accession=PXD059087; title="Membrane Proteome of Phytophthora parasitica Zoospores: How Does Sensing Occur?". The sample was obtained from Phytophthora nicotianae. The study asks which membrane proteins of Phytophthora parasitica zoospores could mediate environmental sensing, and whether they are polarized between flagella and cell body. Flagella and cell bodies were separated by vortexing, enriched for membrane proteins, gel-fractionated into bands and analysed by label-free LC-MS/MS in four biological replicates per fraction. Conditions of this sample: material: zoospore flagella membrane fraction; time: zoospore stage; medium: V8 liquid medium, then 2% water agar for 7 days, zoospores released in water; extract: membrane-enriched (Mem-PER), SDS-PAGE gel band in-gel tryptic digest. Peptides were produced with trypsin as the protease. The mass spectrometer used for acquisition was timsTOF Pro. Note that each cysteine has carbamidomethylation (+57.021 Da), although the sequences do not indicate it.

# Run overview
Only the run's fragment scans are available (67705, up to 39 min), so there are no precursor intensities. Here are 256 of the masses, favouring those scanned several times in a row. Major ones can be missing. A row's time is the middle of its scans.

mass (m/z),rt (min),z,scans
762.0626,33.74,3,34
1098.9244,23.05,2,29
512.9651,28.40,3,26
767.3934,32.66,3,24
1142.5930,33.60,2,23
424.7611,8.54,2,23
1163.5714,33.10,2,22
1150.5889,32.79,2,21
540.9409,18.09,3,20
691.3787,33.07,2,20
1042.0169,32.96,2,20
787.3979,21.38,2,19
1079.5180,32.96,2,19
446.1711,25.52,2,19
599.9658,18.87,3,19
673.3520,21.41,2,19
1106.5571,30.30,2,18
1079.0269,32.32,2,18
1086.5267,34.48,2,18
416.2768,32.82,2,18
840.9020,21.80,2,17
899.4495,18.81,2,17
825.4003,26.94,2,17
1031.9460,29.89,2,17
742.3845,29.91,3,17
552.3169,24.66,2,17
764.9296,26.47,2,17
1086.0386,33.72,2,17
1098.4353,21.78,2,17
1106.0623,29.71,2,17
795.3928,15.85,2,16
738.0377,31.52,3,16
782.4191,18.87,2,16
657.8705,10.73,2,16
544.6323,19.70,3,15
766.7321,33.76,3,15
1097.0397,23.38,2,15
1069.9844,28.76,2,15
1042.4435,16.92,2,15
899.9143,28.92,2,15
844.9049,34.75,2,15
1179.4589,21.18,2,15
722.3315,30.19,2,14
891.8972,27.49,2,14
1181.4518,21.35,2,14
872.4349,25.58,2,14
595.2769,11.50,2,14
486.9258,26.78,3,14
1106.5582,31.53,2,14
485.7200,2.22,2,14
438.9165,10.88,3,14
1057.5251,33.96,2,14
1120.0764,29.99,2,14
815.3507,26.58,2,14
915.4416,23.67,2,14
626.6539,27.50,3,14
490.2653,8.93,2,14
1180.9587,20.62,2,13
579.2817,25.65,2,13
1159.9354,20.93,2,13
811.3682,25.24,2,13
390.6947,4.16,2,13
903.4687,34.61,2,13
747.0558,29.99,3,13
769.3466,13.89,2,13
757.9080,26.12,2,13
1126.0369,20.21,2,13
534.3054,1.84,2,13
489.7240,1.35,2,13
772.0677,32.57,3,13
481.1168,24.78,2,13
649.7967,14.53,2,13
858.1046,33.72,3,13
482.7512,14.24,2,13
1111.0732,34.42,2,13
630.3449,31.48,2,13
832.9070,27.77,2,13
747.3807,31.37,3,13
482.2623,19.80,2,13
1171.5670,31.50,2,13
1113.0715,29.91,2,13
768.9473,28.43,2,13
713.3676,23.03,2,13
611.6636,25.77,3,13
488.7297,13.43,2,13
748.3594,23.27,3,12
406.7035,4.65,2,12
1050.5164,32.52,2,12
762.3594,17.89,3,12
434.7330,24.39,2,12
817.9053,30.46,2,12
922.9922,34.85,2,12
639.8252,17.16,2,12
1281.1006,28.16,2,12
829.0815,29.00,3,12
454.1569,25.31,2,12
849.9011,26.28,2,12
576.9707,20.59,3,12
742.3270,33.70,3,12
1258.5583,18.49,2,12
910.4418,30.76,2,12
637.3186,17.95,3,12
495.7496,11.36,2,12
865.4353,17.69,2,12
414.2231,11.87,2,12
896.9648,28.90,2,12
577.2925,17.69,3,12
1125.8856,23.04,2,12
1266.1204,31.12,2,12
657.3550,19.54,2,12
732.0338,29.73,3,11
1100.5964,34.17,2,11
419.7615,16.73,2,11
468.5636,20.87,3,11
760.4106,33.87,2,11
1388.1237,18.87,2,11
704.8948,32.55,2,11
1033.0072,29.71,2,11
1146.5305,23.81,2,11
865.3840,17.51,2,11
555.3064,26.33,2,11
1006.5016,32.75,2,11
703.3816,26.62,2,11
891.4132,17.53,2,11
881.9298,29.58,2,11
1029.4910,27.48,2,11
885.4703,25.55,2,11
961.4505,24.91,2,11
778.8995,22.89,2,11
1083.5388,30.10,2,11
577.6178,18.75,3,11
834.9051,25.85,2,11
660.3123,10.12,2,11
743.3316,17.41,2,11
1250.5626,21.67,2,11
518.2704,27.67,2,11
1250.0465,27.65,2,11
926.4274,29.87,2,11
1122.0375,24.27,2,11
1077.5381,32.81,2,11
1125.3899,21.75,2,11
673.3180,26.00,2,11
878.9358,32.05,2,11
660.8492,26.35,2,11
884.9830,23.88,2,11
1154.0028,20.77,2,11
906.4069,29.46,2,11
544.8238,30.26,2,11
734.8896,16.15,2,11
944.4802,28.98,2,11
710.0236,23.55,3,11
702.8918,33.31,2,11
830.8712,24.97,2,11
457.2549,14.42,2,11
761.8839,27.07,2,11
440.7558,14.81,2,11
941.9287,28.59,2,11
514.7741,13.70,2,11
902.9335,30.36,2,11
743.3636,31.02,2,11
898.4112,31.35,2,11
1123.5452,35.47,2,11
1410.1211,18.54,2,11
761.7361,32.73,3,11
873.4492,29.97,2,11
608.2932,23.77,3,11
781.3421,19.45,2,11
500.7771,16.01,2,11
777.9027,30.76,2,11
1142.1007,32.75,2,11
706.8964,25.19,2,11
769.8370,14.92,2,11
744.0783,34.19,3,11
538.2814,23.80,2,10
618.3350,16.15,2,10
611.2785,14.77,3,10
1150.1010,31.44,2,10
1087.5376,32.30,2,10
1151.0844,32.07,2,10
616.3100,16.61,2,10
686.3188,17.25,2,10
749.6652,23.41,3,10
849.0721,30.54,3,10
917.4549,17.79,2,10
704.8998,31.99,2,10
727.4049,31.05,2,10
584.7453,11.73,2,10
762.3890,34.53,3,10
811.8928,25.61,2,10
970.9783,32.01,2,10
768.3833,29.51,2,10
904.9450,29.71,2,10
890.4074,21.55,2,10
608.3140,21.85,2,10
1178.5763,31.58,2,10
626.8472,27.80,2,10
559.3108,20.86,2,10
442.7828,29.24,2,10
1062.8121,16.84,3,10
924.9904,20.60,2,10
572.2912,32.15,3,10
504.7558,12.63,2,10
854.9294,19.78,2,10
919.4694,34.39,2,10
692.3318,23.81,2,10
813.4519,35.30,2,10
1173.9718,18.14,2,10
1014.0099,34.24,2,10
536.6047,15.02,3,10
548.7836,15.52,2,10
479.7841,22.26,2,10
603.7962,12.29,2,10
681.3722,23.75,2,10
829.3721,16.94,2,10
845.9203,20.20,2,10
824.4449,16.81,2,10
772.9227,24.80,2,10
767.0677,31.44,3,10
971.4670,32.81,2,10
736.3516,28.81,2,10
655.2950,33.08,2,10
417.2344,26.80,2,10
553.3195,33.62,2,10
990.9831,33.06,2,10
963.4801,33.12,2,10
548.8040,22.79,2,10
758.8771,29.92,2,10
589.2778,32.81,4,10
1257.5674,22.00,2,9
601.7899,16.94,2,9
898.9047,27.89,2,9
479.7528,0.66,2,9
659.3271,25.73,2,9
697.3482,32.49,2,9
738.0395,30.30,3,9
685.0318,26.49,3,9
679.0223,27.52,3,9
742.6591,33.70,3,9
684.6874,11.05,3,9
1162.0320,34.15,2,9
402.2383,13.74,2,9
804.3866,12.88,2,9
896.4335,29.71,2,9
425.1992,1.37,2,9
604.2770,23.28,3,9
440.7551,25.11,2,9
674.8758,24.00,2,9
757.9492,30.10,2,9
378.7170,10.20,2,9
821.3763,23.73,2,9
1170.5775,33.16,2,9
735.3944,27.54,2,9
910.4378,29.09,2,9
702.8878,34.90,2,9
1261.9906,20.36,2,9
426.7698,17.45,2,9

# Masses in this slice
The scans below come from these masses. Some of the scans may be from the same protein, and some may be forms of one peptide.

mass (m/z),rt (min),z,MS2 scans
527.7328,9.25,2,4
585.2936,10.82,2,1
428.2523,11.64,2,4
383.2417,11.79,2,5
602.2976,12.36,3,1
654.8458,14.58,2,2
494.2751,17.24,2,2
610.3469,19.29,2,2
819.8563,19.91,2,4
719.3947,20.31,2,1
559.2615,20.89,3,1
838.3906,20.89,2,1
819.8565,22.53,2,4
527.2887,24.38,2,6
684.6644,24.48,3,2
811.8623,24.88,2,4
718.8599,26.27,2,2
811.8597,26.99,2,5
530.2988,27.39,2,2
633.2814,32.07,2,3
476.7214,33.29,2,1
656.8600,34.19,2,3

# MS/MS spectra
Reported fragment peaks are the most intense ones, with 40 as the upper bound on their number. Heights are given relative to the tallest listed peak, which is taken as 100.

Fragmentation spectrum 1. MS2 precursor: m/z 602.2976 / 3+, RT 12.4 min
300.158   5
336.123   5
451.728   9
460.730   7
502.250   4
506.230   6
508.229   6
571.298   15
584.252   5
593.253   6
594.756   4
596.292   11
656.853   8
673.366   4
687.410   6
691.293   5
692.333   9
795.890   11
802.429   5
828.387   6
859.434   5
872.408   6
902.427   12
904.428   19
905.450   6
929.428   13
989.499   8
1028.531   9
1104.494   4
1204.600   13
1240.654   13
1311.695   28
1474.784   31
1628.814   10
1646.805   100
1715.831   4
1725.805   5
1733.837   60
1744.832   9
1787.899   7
Matched peaks: 571.298 is y10++, 596.292 is parent-H2O+++, 828.387 is y7+, 929.428 is y8+, 1240.654 is y11+, 1311.695 is y12+, 1646.805 is y15+, 1715.831 is y16-H2O+, 1733.837 is y16+
Assignment: ASGDYAVIVTHDEDKGK (90%)
Protein: 60S ribosomal protein (AM587_10011119, W2KSP6)

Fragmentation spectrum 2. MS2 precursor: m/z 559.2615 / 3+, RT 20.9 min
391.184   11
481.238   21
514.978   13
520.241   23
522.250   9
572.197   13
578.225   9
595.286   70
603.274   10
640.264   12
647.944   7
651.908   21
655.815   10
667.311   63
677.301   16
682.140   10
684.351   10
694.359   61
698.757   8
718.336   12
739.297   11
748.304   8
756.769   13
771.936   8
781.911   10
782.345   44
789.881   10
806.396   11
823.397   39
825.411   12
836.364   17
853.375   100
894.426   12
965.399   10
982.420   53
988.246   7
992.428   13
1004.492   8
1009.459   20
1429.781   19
Matched peaks: 481.238 is b4+, 520.241 is y4+, 595.286 is b5+, 667.311 is y5+, 694.359 is b6+, 782.345 is y6+, 823.397 is b7+, 836.364 is y7-NH3+, 853.375 is y7+, 894.426 is b8+, 965.399 is y8-NH3+, 982.420 is y8+, 992.428 is b9-NH3+, 1009.459 is b9+
Assignment: THLENVEADFEDTR (99%)
Protein: Leucine zipper transcription factor-like protein 1 (AM588_10010348, A0A0W8DAP3)

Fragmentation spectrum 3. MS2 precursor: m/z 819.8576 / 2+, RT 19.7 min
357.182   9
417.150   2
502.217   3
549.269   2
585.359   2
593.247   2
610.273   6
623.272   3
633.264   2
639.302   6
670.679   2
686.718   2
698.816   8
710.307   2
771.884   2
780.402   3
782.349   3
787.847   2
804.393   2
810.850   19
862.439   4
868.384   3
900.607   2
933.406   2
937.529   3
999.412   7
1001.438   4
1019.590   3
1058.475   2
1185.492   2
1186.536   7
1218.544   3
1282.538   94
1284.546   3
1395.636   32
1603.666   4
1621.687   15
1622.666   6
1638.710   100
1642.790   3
Matched peaks: 357.182 is b3+, 593.247 is y11++, 623.272 is b6-NH3+, 633.264 is y12-NH3++, 710.307 is y6+, 810.850 is parent-H2O++, 868.384 is y8+, 999.412 is y9+, 1185.492 is y11+, 1218.544 is y12-CH4SO+, 1282.538 is y12+, 1395.636 is y13+, 1638.710 is parent+
Assignment: QDLPN[Deamidated]AMSAAEM[Oxidation]TDK (80%)
Protein: ADP-ribosylation factor (AM587_10016134, A0A0W8BJK9), if the peptide is right

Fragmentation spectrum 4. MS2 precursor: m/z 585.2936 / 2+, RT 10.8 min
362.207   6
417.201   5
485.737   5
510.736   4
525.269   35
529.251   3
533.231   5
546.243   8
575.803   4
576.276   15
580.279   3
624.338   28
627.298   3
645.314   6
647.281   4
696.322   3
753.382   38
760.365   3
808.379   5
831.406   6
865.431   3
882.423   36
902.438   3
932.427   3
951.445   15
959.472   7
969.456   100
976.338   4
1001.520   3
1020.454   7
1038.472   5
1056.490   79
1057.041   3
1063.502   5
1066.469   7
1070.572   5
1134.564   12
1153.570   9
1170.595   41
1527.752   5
Matched peaks: 362.207 is y3+, 417.201 is b4+, 525.269 is y4+, 546.243 is b5+, 624.338 is y5+, 627.298 is b6-H2O+, 645.314 is b6+, 753.382 is y6+, 808.379 is b7+, 882.423 is y7+, 951.445 is y8-H2O+, 969.456 is y8+, 1038.472 is y9-H2O+, 1056.490 is y9+
Assignment: LSSEEVYSQK (99%)
Protein: Leucine zipper transcription factor-like protein 1 (AM588_10010348, A0A0W8DAP3)

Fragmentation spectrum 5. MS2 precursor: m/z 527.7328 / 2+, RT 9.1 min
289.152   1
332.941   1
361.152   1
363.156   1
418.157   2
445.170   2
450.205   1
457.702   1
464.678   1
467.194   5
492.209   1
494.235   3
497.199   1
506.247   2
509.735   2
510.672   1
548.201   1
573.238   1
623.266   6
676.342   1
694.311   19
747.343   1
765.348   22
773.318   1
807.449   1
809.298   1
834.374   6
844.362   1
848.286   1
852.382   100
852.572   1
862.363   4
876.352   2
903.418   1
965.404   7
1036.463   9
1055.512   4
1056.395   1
Matched peaks: 361.152 is b4+, 492.209 is y9++, 494.235 is y4+, 623.266 is y5+, 694.311 is y6+, 747.343 is y7-H2O+, 765.348 is y7+, 834.374 is y8-H2O+, 852.382 is y8+, 965.404 is y9-H2O+
Assignment: AMSAAEMTDK (99%)
Protein: ADP-ribosylation factor (AM587_10016134, A0A0W8BJK9)

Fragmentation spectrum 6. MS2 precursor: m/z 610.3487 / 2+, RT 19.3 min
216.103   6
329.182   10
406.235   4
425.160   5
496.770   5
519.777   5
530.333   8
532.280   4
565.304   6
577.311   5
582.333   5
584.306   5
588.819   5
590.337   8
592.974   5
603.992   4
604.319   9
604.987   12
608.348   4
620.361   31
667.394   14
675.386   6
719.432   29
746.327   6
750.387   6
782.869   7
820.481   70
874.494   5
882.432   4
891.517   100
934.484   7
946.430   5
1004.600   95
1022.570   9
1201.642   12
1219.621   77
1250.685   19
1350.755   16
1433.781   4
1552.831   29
Matched peaks: 329.182 is b3+, 406.235 is y4+, 582.333 is b6-H2O+, 620.361 is y6+, 719.432 is y7+, 820.481 is y8+, 874.494 is y9-NH3+, 891.517 is y9+, 1004.600 is y10+
Assignment: SQIATVTLSATK (99%)
Protein: GDT1 family protein (AM587_10015217, A0A0W8BYL3)
Further peaks fit a co-eluting peptide: QM[Oxidation]TTVLDQNIHNVAVK (3+, m/z 609.66): 530.333 is y5+, 667.394 is y6+, 1022.570 is y9+, 1250.685 is y11+

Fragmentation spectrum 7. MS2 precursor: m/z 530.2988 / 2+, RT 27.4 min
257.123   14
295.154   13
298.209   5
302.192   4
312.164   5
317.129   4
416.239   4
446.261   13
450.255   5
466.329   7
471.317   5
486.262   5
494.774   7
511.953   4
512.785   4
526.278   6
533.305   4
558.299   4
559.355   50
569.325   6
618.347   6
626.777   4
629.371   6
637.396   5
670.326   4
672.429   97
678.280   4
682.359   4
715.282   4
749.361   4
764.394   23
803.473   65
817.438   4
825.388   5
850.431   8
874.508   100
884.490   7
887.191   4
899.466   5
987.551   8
Matched peaks: 257.123 is b3+, 317.129 is internal NAM, 446.261 is y4+, 486.262 is y9-NH3++, 494.774 is y9++, 559.355 is y5+, 672.429 is y6+, 803.473 is y7+, 874.508 is y8+
Assignment: ANAMLLLGEK (99%)
Protein: ACB domain-containing protein (L915_15142, W2G7I6)

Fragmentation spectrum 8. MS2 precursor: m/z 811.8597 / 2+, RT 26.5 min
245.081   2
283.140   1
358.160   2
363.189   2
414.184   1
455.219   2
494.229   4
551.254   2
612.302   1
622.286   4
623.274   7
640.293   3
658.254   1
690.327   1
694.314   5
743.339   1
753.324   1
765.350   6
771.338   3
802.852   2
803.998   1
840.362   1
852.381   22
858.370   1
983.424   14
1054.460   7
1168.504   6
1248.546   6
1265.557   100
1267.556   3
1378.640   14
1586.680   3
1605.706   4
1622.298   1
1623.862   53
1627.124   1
Compared with scan 5, the neutral mass is about 568.25 Da heavier. The peaks in common include that scan's y4+, y5+, y6+, y7+ and y8+.
Matched peaks: 245.081 is b2+, 283.140 is internal PNA, 358.160 is b3+, 363.189 is y3+, 414.184 is internal PNAM, 455.219 is b4+, 494.229 is y4+, 551.254 is b5-H2O+, 612.302 is a6+, 622.286 is b6-H2O+, 623.274 is y5+, 640.293 is b6+, 694.314 is y6+, 743.339 is a7+, 753.324 is b7-H2O+, 765.350 is y7+, 771.338 is b7+, 802.852 is parent-H2O++, 840.362 is b8-H2O+, 852.381 is y8+, 858.370 is b8+, 983.424 is y9+, 1054.460 is y10+, 1168.504 is y11+, 1265.557 is y12+, 1378.640 is y13+
Assignment: Q[Deamidated]DLPNAMSAAEMTDK (98%)
Protein: ADP-ribosylation factor (AM587_10016134, A0A0W8BJK9)

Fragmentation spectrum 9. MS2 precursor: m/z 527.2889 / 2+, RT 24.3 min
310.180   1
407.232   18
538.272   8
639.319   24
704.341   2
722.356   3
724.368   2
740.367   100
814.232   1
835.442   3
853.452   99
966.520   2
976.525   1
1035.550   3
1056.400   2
Matched peaks: 310.180 is y2+, 407.232 is y3+, 538.272 is y4+, 639.319 is y5+, 722.356 is y6-H2O+, 740.367 is y6+, 835.442 is y7-H2O+, 853.452 is y7+
Assignment: SLITTMPYK (99%)
Protein: Cytochrome b-c1 complex subunit 8 (L915_10243, W2GR74)

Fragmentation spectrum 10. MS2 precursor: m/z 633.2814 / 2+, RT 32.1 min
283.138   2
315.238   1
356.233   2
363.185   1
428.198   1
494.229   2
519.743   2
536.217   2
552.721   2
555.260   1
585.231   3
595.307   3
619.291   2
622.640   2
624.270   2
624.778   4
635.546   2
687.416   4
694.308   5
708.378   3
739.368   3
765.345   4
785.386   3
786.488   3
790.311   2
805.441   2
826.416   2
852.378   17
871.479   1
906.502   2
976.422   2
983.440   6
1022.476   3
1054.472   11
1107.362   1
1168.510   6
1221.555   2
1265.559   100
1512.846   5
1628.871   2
Against scan 5, this peptide measures about 211.10 Da heavier. Shared peaks include scan 5's y4+, y6+, y7+ and y8+.
Matched peaks: 283.138 is b3+, 363.185 is y3+, 494.229 is y4+, 624.270 is parent-H2O++, 694.308 is y6+, 765.345 is y7+, 852.378 is y8+, 1054.472 is y10+, 1168.510 is y11+, 1265.559 is parent+
Assignment: PNAMSAAEMTDK (99%)
Protein: ADP-ribosylation factor (AM587_10016134, A0A0W8BJK9)

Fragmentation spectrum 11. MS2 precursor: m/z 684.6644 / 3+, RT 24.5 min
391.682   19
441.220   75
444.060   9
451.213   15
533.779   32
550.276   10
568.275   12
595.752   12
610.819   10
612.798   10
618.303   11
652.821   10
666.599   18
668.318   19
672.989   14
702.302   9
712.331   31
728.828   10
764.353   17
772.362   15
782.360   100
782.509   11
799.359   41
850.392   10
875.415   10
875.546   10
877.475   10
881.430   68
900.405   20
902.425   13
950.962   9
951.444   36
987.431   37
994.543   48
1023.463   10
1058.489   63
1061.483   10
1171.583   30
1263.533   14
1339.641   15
Matched peaks: 391.682 is b7++, 441.220 is b8++, 568.275 is b11-NH3++, 618.303 is b12-H2O++, 668.318 is b6+, 712.331 is y6+, 764.353 is b7-H2O+, 782.360 is b7+, 799.359 is y7+, 875.415 is y17-H2O++, 881.430 is b8+, 900.405 is y8+, 987.431 is y9+, 1058.489 is y10+
Assignment: FHPTANNVLASTSSDFSTR (90%)
Protein: Coronin (L914_00834, W2HPQ5)

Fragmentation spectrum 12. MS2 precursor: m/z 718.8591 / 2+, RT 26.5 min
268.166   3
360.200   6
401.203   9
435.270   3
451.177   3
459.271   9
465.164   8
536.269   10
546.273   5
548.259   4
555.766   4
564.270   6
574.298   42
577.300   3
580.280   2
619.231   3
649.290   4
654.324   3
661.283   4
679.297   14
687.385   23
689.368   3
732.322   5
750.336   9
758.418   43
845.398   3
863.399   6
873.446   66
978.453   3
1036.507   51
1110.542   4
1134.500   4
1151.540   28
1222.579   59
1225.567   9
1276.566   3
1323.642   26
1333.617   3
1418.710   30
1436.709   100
Matched peaks: 268.166 is b3-H2O+, 360.200 is y3+, 401.203 is b4+, 459.271 is y4+, 465.164 is internal ADYD, 564.270 is b5+, 574.298 is y5+, 661.283 is b6-H2O+, 679.297 is b6+, 687.385 is y6+, 732.322 is b7-H2O+, 750.336 is b7+, 758.418 is y7+, 845.398 is b8-H2O+, 873.446 is y8+, 978.453 is b9+, 1036.507 is y9+, 1134.500 is y10-NH3+, 1151.540 is y10+, 1222.579 is y11+, 1323.642 is y12+, 1436.709 is parent+
Assignment: LTADYDALDVANR (99%)
Protein: 60S ribosomal protein L23a (AM587_10008748, W2MDA9)

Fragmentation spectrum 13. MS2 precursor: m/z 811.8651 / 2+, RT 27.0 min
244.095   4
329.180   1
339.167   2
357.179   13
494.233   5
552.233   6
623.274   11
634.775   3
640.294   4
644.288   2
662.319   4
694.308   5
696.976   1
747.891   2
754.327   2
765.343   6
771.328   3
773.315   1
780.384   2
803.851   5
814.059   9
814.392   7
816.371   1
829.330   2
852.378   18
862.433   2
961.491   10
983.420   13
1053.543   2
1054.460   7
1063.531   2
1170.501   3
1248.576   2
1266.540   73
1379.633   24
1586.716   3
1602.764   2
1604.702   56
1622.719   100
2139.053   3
Same precursor as scan 8 and at about the same time. A modification may sit on another residue here, which would move the fragments between the two sites. The peaks in common include that scan's b7+, y4+, y5+, y6+, y7+, y8+, y9+ and y10+.
Matched peaks: 244.095 is b2+, 329.180 is a3+, 339.167 is b3-H2O+, 357.179 is b3+, 494.233 is y4+, 552.233 is b5-NH3+, 623.274 is y5+, 640.294 is b6+, 694.308 is y6+, 765.343 is y7+, 771.328 is b7+, 852.378 is y8+, 983.420 is y9+, 1054.460 is y10+, 1266.540 is y12+, 1379.633 is y13+, 1622.719 is parent+
Assignment: QDLPN[Deamidated]AMSAAEMTDK (98%)
Protein: ADP-ribosylation factor (AM587_10016134, A0A0W8BJK9)

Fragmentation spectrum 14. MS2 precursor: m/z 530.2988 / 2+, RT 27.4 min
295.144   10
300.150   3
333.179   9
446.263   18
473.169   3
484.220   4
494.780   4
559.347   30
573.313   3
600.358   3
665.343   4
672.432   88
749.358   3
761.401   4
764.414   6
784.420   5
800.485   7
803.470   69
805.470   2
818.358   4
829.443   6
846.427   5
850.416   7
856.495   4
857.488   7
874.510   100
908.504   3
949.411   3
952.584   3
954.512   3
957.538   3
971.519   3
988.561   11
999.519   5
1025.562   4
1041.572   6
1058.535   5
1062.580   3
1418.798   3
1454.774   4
Same precursor as scan 7 and at about the same time. The peaks in common include scan 7's y4+, y5+, y6+, y7+, y8+ and y9++.
Matched peaks: 333.179 is y3+, 446.263 is y4+, 484.220 is b5-NH3+, 494.780 is y9++, 559.347 is y5+, 672.432 is y6+, 803.470 is y7+, 856.495 is y8-H2O+, 857.488 is y8-NH3+, 874.510 is y8+, 971.519 is y9-NH3+, 988.561 is y9+
Assignment: ANAMLLLGEK (99%)
Protein: ACB domain-containing protein (L915_15142, W2G7I6)

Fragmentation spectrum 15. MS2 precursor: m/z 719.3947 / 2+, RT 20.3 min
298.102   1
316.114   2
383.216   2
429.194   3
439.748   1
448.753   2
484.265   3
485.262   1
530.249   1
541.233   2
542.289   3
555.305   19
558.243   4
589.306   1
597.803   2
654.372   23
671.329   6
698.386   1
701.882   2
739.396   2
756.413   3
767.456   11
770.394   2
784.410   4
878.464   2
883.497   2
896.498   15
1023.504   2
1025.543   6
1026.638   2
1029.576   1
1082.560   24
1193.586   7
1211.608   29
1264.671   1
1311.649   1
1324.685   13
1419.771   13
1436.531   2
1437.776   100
Matched peaks: 316.114 is internal EGE, 383.216 is y3+, 439.748 is y8-H2O++, 448.753 is y8++, 484.265 is y4+, 542.289 is b5+, 555.305 is y5+, 654.372 is y6+, 671.329 is b6+, 756.413 is a7+, 767.456 is y7+, 784.410 is b7+, 896.498 is y8+, 1025.543 is y9+, 1082.560 is y10+, 1193.586 is y11-H2O+, 1211.608 is y11+, 1324.685 is y12+, 1437.776 is parent+
Assignment: LLEGEELVATHAR (99%)
Protein: Uncharacterized protein (L917_15103, W2KJG5)

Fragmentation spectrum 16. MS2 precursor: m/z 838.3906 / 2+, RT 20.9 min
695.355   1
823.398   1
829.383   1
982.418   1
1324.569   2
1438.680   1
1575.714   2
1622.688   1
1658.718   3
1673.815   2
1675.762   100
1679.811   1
Matched peaks: 823.398 is b7+, 829.383 is parent-H2O++, 982.418 is y8+, 1324.569 is y11+, 1675.762 is parent+
Assignment: THLENVEADFEDTR (60%)
Protein: Leucine zipper transcription factor-like protein 1 (AM588_10010348, A0A0W8DAP3), if the peptide is right

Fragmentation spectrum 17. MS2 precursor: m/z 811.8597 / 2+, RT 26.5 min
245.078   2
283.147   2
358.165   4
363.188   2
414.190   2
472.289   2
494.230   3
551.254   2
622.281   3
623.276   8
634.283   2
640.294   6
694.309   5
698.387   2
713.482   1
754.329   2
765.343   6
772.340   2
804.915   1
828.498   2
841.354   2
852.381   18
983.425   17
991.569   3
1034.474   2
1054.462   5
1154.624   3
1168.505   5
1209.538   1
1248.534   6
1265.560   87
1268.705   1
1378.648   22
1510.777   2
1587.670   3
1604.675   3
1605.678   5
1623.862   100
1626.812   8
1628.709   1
The same precursor as scan 8 and at about the same time. Shared peaks include that scan's y6+, y7+, y8+, y9+, y10+, y11+, y12+ and y13+.
Matched peaks: 245.078 is b2+, 358.165 is b3+, 363.188 is y3+, 494.230 is y4+, 551.254 is b5-H2O+, 622.281 is b6-H2O+, 623.276 is y5+, 640.294 is b6+, 694.309 is y6+, 765.343 is y7+, 841.354 is b8-NH3+, 852.381 is y8+, 983.425 is y9+, 1054.462 is y10+, 1168.505 is y11+, 1248.534 is y12-NH3+, 1265.560 is y12+, 1378.648 is y13+
Assignment: Q[Deamidated]DLPNAMSAAEMTDK (98%)
Protein: ADP-ribosylation factor (AM587_10016134, A0A0W8BJK9)

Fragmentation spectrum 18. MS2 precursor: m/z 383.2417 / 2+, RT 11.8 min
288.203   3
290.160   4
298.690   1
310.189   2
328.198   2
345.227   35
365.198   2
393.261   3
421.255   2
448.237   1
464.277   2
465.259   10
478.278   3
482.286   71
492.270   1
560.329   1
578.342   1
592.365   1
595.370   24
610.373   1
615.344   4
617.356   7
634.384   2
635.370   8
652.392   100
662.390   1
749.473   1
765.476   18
Matched peaks: 288.203 is y2+, 328.198 is y3-NH3+, 345.227 is y3+, 393.261 is a4+, 421.255 is b4+, 464.277 is y4-H2O+, 465.259 is y4-NH3+, 478.278 is b5+, 482.286 is y4+, 578.342 is y5-NH3+, 595.370 is y5+, 635.370 is y6-NH3+, 652.392 is y6+, 765.476 is parent+
Assignment: LGLHGLR (90%)
Protein: ADP-ribosylation factor (AM587_10016134, A0A0W8BJK9)

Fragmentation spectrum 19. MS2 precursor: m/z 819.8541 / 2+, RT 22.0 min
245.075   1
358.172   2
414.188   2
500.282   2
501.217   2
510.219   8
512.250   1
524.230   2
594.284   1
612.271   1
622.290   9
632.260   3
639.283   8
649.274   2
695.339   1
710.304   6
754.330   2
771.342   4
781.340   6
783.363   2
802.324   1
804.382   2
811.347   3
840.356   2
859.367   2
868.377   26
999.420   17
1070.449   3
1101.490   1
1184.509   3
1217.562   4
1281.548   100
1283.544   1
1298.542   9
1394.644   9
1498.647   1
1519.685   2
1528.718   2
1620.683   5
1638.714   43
Relative to scan 13, this peptide measures about 15.98 Da heavier. Recurring here: that scan's b7+. Shifted by that mass: scan 13's y4+ to 510.219, y9+ to 999.420, y10+ to 1070.449.
Matched peaks: 245.075 is b2+, 501.217 is internal PNAMS, 510.219 is y4+, 622.290 is b6-H2O+, 632.260 is y12-H2O++, 710.304 is y6+, 771.342 is b7+, 781.340 is y7+, 811.347 is parent-NH3++, 840.356 is b8-H2O+, 868.377 is y8+, 999.420 is y9+, 1070.449 is y10+, 1184.509 is y11+, 1281.548 is y12+, 1394.644 is y13+
Assignment: Q[Deamidated]DLPNAMSAAEM[Oxidation]TDK (98%)
Protein: ADP-ribosylation factor (AM587_10016134, A0A0W8BJK9)

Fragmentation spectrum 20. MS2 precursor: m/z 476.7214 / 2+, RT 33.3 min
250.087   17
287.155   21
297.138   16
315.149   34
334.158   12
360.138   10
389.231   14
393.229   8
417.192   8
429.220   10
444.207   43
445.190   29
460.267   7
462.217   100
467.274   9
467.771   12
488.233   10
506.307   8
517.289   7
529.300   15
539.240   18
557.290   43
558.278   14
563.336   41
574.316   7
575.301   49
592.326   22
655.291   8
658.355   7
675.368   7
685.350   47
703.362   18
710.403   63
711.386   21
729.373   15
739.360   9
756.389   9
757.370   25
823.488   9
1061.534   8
Matched peaks: 250.087 is y2+, 287.155 is a2+, 297.138 is b2-H2O+, 315.149 is b2+, 334.158 is internal WF, 360.138 is y3-H2O+, 444.207 is b3-H2O+, 445.190 is b3-NH3+, 462.217 is b3+, 557.290 is b4-H2O+, 558.278 is b4-NH3+, 575.301 is b4+, 675.368 is a5+, 685.350 is b5-H2O+, 703.362 is b5+, 756.389 is b6-H2O+, 757.370 is b6-NH3+
Assignment: QWFIQAC (95%)
Protein: ADP-ribosylation factor (AM587_10016134, A0A0W8BJK9)

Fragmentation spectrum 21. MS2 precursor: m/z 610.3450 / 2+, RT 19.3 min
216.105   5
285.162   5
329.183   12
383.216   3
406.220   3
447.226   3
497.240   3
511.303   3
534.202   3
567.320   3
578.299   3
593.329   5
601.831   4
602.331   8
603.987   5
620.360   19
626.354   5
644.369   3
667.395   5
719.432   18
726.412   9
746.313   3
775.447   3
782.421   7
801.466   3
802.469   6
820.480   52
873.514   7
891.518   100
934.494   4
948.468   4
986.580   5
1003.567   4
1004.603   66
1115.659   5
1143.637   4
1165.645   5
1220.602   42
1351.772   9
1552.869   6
Same precursor as scan 6 and at about the same time. Recurring here: that scan's b3+, y6+, y7+, y8+, y9+ and y10+.
Matched peaks: 329.183 is b3+, 601.831 is parent-NH3++, 620.360 is y6+, 719.432 is y7+, 802.469 is y8-H2O+, 820.480 is y8+, 873.514 is y9-H2O+, 891.518 is y9+, 1004.603 is y10+
Assignment: SQIATVTLSATK (90%)
Protein: GDT1 family protein (AM587_10015217, A0A0W8BYL3)

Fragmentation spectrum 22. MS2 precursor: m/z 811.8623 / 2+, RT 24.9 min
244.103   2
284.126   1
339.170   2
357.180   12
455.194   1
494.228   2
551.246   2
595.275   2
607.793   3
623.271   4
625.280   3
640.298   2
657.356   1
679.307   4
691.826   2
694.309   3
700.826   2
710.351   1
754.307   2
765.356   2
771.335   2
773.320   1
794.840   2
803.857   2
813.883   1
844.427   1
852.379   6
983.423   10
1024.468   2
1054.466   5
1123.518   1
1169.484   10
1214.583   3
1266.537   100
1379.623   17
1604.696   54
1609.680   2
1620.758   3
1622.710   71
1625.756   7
Same precursor as scan 8, but 2 min earlier. A modification may sit on another residue here, which would move the fragments between the two sites. Recurring here: scan 8's b7+, y4+, y5+, y6+, y7+, y8+, y9+ and y10+.
Matched peaks: 284.126 is internal PN[Deamidated]A, 339.170 is b3-H2O+, 357.180 is b3+, 494.228 is y4+, 551.246 is b5-H2O+, 623.271 is y5+, 640.298 is b6+, 694.309 is y6+, 754.307 is b7-NH3+, 765.356 is y7+, 771.335 is b7+, 852.379 is y8+, 983.423 is y9+, 1054.466 is y10+, 1169.484 is y11+, 1266.537 is y12+, 1379.623 is y13+, 1622.710 is parent+
Assignment: QDLPN[Deamidated]AMSAAEMTDK (99%)
Protein: ADP-ribosylation factor (AM587_10016134, A0A0W8BJK9)

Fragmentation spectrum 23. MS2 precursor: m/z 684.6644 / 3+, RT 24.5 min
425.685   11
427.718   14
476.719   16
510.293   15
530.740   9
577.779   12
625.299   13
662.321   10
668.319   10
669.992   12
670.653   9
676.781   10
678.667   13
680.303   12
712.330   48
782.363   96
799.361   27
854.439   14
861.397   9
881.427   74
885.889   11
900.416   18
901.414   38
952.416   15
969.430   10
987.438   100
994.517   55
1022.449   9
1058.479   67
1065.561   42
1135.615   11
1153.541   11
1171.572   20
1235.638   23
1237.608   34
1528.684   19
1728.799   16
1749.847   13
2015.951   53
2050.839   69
The same precursor as scan 11 and at about the same time. Recurring here: scan 11's b6+, b7+, b8+, y6+, y7+, y8+, y9+ and y10+.
Matched peaks: 577.779 is y11-NH3++, 625.299 is y5+, 662.321 is b13-NH3++, 668.319 is b6+, 678.667 is parent-H2O+++, 712.330 is y6+, 782.363 is b7+, 799.361 is y7+, 881.427 is b8+, 900.416 is y8+, 969.430 is y9-H2O+, 987.438 is y9+, 994.517 is b9+, 1058.479 is y10+, 1065.561 is b10+, 1153.541 is y11-H2O+, 1171.572 is y11+, 1235.638 is b12-H2O+, 1749.847 is y17-H2O+
Assignment: FHPTANNVLASTSSDFSTR (99%)
Protein: Coronin (L914_00834, W2HPQ5)

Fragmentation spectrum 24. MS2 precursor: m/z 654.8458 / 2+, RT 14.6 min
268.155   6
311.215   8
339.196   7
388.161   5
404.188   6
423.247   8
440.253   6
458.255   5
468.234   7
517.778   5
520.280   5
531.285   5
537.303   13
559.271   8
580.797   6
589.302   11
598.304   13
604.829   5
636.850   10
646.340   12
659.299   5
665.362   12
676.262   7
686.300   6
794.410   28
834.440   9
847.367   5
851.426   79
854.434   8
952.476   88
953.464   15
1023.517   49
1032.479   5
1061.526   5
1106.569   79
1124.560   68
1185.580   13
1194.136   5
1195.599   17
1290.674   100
Matched peaks: 440.253 is b5-H2O+, 458.255 is b5+, 468.234 is y8-NH3++, 520.280 is y4-NH3+, 537.303 is y4+, 589.302 is y11-H2O++, 598.304 is y11++, 646.340 is parent-NH3++, 665.362 is y5+, 794.410 is y6+, 851.426 is y7+, 952.476 is y8+, 1023.517 is y9+, 1032.479 is b10-NH3+, 1124.560 is y10+, 1195.599 is y11+
Assignment: LATATGEQNYIK (99%)
Protein: Coronin (L914_00834, W2HPQ5)

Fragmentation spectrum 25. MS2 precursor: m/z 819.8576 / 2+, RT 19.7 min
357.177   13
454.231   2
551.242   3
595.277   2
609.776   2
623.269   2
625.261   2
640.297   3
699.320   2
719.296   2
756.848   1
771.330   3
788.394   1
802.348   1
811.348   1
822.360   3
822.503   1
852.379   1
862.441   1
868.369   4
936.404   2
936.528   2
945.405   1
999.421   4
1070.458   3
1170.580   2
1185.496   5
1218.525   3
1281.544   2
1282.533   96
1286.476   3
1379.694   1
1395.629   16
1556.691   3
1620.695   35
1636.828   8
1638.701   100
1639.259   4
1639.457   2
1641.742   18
Against scan 13, this peptide measures about 15.99 Da heavier. The peaks in common include that scan's b3+, b6+, y5+ and y8+. Moved by the same mass: scan 13's y9+ to 999.421, y10+ to 1070.458, y12+ to 1282.533, y13+ to 1395.629.
Matched peaks: 357.177 is b3+, 454.231 is b4+, 551.242 is b5-H2O+, 623.269 is y5+, 640.297 is b6+, 811.348 is parent-NH3++, 852.379 is y8+, 945.405 is b9+, 999.421 is y9+, 1070.458 is y10+, 1185.496 is y11+, 1282.533 is y12+, 1395.629 is y13+, 1638.701 is parent+
Assignment: QDLPN[Deamidated]AM[Oxidation]SAAEMTDK (85%); else QDLPN[Deamidated]AMSAAEM[Oxidation]TDK (15%)
Localization is not certain.
Protein: ADP-ribosylation factor (AM587_10016134, A0A0W8BJK9)

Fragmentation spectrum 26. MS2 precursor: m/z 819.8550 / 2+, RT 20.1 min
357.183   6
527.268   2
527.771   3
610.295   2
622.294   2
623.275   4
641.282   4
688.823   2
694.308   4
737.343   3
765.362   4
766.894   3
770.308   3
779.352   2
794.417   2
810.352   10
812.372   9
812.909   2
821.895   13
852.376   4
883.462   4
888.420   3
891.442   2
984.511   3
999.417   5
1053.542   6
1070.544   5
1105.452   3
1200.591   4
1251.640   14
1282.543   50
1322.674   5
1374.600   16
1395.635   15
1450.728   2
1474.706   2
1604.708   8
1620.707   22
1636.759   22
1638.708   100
Same precursor as scan 25 and at about the same time. Shared peaks include scan 25's b3+, y5+, y8+, y9+, y12+ and y13+.
Matched peaks: 357.183 is b3+, 622.294 is b6-H2O+, 623.275 is y5+, 694.308 is y6+, 765.362 is y7+, 770.308 is b7-NH3+, 852.376 is y8+, 999.417 is y9+, 1282.543 is y12+, 1395.635 is y13+, 1638.708 is parent+
Assignment: QDLPN[Deamidated]AM[Oxidation]SAAEMTDK (85%)
Protein: ADP-ribosylation factor (AM587_10016134, A0A0W8BJK9)

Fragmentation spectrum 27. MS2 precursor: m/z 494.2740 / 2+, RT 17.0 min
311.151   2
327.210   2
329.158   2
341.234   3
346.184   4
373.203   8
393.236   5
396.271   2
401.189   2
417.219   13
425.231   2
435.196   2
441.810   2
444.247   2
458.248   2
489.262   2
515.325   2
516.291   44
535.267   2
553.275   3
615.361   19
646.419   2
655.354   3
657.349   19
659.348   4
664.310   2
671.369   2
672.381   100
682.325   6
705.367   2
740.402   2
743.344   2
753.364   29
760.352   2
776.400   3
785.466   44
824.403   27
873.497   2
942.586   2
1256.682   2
Matched peaks: 329.158 is y4-NH3+, 346.184 is y4+, 393.236 is y9++, 417.219 is y5+, 516.291 is y6+, 615.361 is y7+, 655.354 is y8-NH3+, 672.381 is y8+, 785.466 is y9+
Assignment: AMIGVVAGGGR (99%)
Protein: 60S ribosomal protein (AM587_10011119, W2KSP6)

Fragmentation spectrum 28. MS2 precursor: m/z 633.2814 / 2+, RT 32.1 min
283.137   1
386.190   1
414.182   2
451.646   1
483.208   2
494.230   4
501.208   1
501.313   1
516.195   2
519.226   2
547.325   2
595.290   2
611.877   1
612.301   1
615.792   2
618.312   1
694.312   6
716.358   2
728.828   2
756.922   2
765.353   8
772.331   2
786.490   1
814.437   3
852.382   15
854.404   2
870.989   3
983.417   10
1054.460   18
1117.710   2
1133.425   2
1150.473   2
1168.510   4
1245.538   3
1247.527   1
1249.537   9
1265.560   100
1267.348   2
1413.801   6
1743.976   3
The same precursor as scan 10 and at about the same time. The peaks in common include that scan's b3+, y4+, y6+, y7+, y8+, y10+ and y11+.
Matched peaks: 283.137 is b3+, 386.190 is a4+, 414.182 is b4+, 483.208 is b5-H2O+, 494.230 is y4+, 501.208 is b5+, 519.226 is y10-NH3++, 694.312 is y6+, 765.353 is y7+, 772.331 is b8+, 852.382 is y8+, 983.417 is y9+, 1054.460 is y10+, 1168.510 is y11+, 1265.560 is parent+
Assignment: PNAMSAAEMTDK (99%)
Protein: ADP-ribosylation factor (AM587_10016134, A0A0W8BJK9)

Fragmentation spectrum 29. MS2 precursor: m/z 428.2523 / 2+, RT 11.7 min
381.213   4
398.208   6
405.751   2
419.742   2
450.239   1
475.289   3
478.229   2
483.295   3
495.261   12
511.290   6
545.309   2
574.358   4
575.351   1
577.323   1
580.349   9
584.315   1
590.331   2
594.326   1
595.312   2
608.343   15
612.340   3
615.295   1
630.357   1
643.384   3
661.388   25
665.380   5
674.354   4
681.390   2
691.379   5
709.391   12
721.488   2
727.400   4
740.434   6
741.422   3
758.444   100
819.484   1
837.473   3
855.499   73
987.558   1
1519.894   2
Matched peaks: 381.213 is b4+, 398.208 is internal PSVN, 419.742 is parent-NH3++, 475.289 is y4+, 478.229 is b5-NH3+, 495.261 is b5+, 511.290 is internal PSVNL, 574.358 is y5+, 580.349 is a6+, 590.331 is b6-H2O+, 608.343 is b6+, 612.340 is internal PSVNLT, 643.384 is y6-H2O+, 661.388 is y6+, 691.379 is b7-H2O+, 709.391 is b7+, 740.434 is y7-H2O+, 741.422 is y7-NH3+, 758.444 is y7+, 855.499 is parent+
Assignment: PPSVNLTK (99%)
Protein: Cytochrome b-c1 complex subunit 8 (L915_10243, W2GR74)

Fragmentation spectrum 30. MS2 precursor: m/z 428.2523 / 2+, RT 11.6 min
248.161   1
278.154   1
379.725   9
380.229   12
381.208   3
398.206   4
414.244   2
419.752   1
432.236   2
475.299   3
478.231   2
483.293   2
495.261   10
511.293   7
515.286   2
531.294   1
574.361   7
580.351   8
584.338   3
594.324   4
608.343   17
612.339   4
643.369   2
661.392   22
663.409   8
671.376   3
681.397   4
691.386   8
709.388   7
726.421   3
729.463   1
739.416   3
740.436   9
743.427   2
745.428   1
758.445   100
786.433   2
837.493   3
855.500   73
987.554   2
Same precursor as scan 29 and at about the same time. Recurring here: scan 29's b4+, b5+, b6+, b7+, y5+, y6+ and y7+.
Matched peaks: 248.161 is y2+, 379.725 is y7++, 381.208 is b4+, 398.206 is internal PSVN, 478.231 is b5-NH3+, 495.261 is b5+, 511.293 is internal PSVNL, 574.361 is y5+, 580.351 is a6+, 608.343 is b6+, 612.339 is internal PSVNLT, 661.392 is y6+, 681.397 is a7+, 691.386 is b7-H2O+, 709.388 is b7+, 740.436 is y7-H2O+, 758.445 is y7+, 855.500 is parent+
Assignment: PPSVNLTK (99%)
Protein: Cytochrome b-c1 complex subunit 8 (L915_10243, W2GR74)

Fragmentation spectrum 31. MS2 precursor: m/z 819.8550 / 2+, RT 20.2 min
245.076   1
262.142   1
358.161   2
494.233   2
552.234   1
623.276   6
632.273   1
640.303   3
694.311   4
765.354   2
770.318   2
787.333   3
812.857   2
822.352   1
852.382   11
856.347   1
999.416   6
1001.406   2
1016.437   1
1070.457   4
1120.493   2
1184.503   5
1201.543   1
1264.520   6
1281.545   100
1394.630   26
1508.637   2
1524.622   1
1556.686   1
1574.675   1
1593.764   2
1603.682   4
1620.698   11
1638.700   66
The same precursor as scan 26 and at about the same time. A modification may sit on another residue here, which would move the fragments between the two sites. The peaks in common include that scan's y5+, y6+, y7+, y8+ and y9+.
Matched peaks: 245.076 is b2+, 262.142 is y2+, 358.161 is b3+, 494.233 is y4+, 552.234 is b5-NH3+, 623.276 is y5+, 632.273 is y12-H2O++, 640.303 is b6+, 694.311 is y6+, 765.354 is y7+, 770.318 is b7-NH3+, 787.333 is b7+, 852.382 is y8+, 856.347 is b8-H2O+, 999.416 is y9+, 1016.437 is b10+, 1070.457 is y10+, 1120.493 is y11-CH4SO+, 1184.503 is y11+, 1264.520 is y12-NH3+, 1281.545 is y12+, 1394.630 is y13+, 1638.700 is parent+
Assignment: Q[Deamidated]DLPNAM[Oxidation]SAAEMTDK (90%)
Protein: ADP-ribosylation factor (AM587_10016134, A0A0W8BJK9)

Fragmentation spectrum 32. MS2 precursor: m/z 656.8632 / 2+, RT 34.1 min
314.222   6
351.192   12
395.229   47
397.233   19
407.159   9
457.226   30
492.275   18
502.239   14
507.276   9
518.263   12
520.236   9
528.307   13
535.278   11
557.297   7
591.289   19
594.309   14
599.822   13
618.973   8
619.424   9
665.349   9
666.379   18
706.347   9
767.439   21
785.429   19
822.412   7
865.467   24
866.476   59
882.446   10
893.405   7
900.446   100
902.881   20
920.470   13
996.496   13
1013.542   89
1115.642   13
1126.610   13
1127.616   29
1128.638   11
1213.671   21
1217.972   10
Matched peaks: 395.229 is y3+, 407.159 is internal DQY, 507.276 is y8++, 528.307 is b5+, 785.429 is y6+, 882.446 is y7-H2O+, 900.446 is y7+, 996.496 is y8-NH3+, 1013.542 is y8+, 1126.610 is y9+, 1213.671 is y10+
Assignment: VSLLDQYVTFK (99%)
Protein: Uncharacterized protein (L917_15103, W2KJG5)

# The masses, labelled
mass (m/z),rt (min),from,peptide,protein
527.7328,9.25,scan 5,AMSAAEMTDK,ADP-ribosylation factor (A0A0W8BJK9)
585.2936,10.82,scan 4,LSSEEVYSQK,Leucine zipper transcription factor-like protein 1 (A0A0W8DAP3)
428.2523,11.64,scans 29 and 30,PPSVNLTK,Cytochrome b-c1 complex subunit 8 (W2GR74)
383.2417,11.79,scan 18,LGLHGLR,ADP-ribosylation factor (A0A0W8BJK9)
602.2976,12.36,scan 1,ASGDYAVIVTHDEDKGK,60S ribosomal protein (W2KSP6)
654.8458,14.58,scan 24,LATATGEQNYIK,Coronin (W2HPQ5)
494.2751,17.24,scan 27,AMIGVVAGGGR,60S ribosomal protein (W2KSP6)
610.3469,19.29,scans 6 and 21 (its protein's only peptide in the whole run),SQIATVTLSATK,GDT1 family protein (A0A0W8BYL3) (rests on one peptide)
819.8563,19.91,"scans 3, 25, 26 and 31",Q[Deamidated]DLPNAM[Oxidation]SAAEMTDK,ADP-ribosylation factor (A0A0W8BJK9)
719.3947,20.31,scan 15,LLEGEELVATHAR,Uncharacterized protein (W2KJG5)
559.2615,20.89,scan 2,THLENVEADFEDTR,Leucine zipper transcription factor-like protein 1 (A0A0W8DAP3)
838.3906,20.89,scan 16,THLENVEADFEDTR (uncertain),"Leucine zipper transcription factor-like protein 1 (A0A0W8DAP3), if the peptide is right"
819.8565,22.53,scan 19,Q[Deamidated]DLPNAMSAAEM[Oxidation]TDK,ADP-ribosylation factor (A0A0W8BJK9)
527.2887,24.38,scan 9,SLITTMPYK,Cytochrome b-c1 complex subunit 8 (W2GR74)
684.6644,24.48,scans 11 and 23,FHPTANNVLASTSSDFSTR,Coronin (W2HPQ5)
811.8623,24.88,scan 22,QDLPN[Deamidated]AMSAAEMTDK,ADP-ribosylation factor (A0A0W8BJK9)
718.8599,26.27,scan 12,LTADYDALDVANR,60S ribosomal protein L23a (W2MDA9)
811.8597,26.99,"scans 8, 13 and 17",Q[Deamidated]DLPNAMSAAEMTDK,ADP-ribosylation factor (A0A0W8BJK9)
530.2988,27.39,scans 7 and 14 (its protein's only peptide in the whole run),ANAMLLLGEK,ACB domain-containing protein (W2G7I6) (rests on one peptide)
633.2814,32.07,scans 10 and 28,PNAMSAAEMTDK,ADP-ribosylation factor (A0A0W8BJK9)
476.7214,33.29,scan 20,QWFIQAC,ADP-ribosylation factor (A0A0W8BJK9)
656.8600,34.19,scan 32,VSLLDQYVTFK,Uncharacterized protein (W2KJG5)

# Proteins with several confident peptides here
- Scans 1 and 27: 2 peptides of 60S ribosomal protein (AM587_10011119, W2KSP6). These scans cover residues 129-145 and 164-174 of its 256 residues.
- Scans 2 and 4: 2 peptides of Leucine zipper transcription factor-like protein 1 (AM588_10010348, A0A0W8DAP3). These scans cover residues 324-337 and 341-350 of its 563 residues. Scan 16 may belong here too.
- Scans 5, 8, 10, 13, 17, 18, 19, 20, 22, 25, 26, 28 and 31: 5 peptides of ADP-ribosylation factor (AM587_10016134, A0A0W8BJK9). These scans cover residues 128-149 and 152-158 of its 181 residues. Scan 3 may belong here too.
- Scans 9, 29 and 30: 2 peptides of Cytochrome b-c1 complex subunit 8 (L915_10243, W2GR74). These scans cover residues 44-51 and 77-85 of its 124 residues.
- Scans 11, 23 and 24: 2 peptides of Coronin (L914_00834, W2HPQ5). These scans cover residues 71-82 and 179-197 of its 507 residues.
- Scans 15 and 32: 2 peptides of Uncharacterized protein (L917_15103, W2KJG5). These scans cover residues 65-88 of its 364 residues.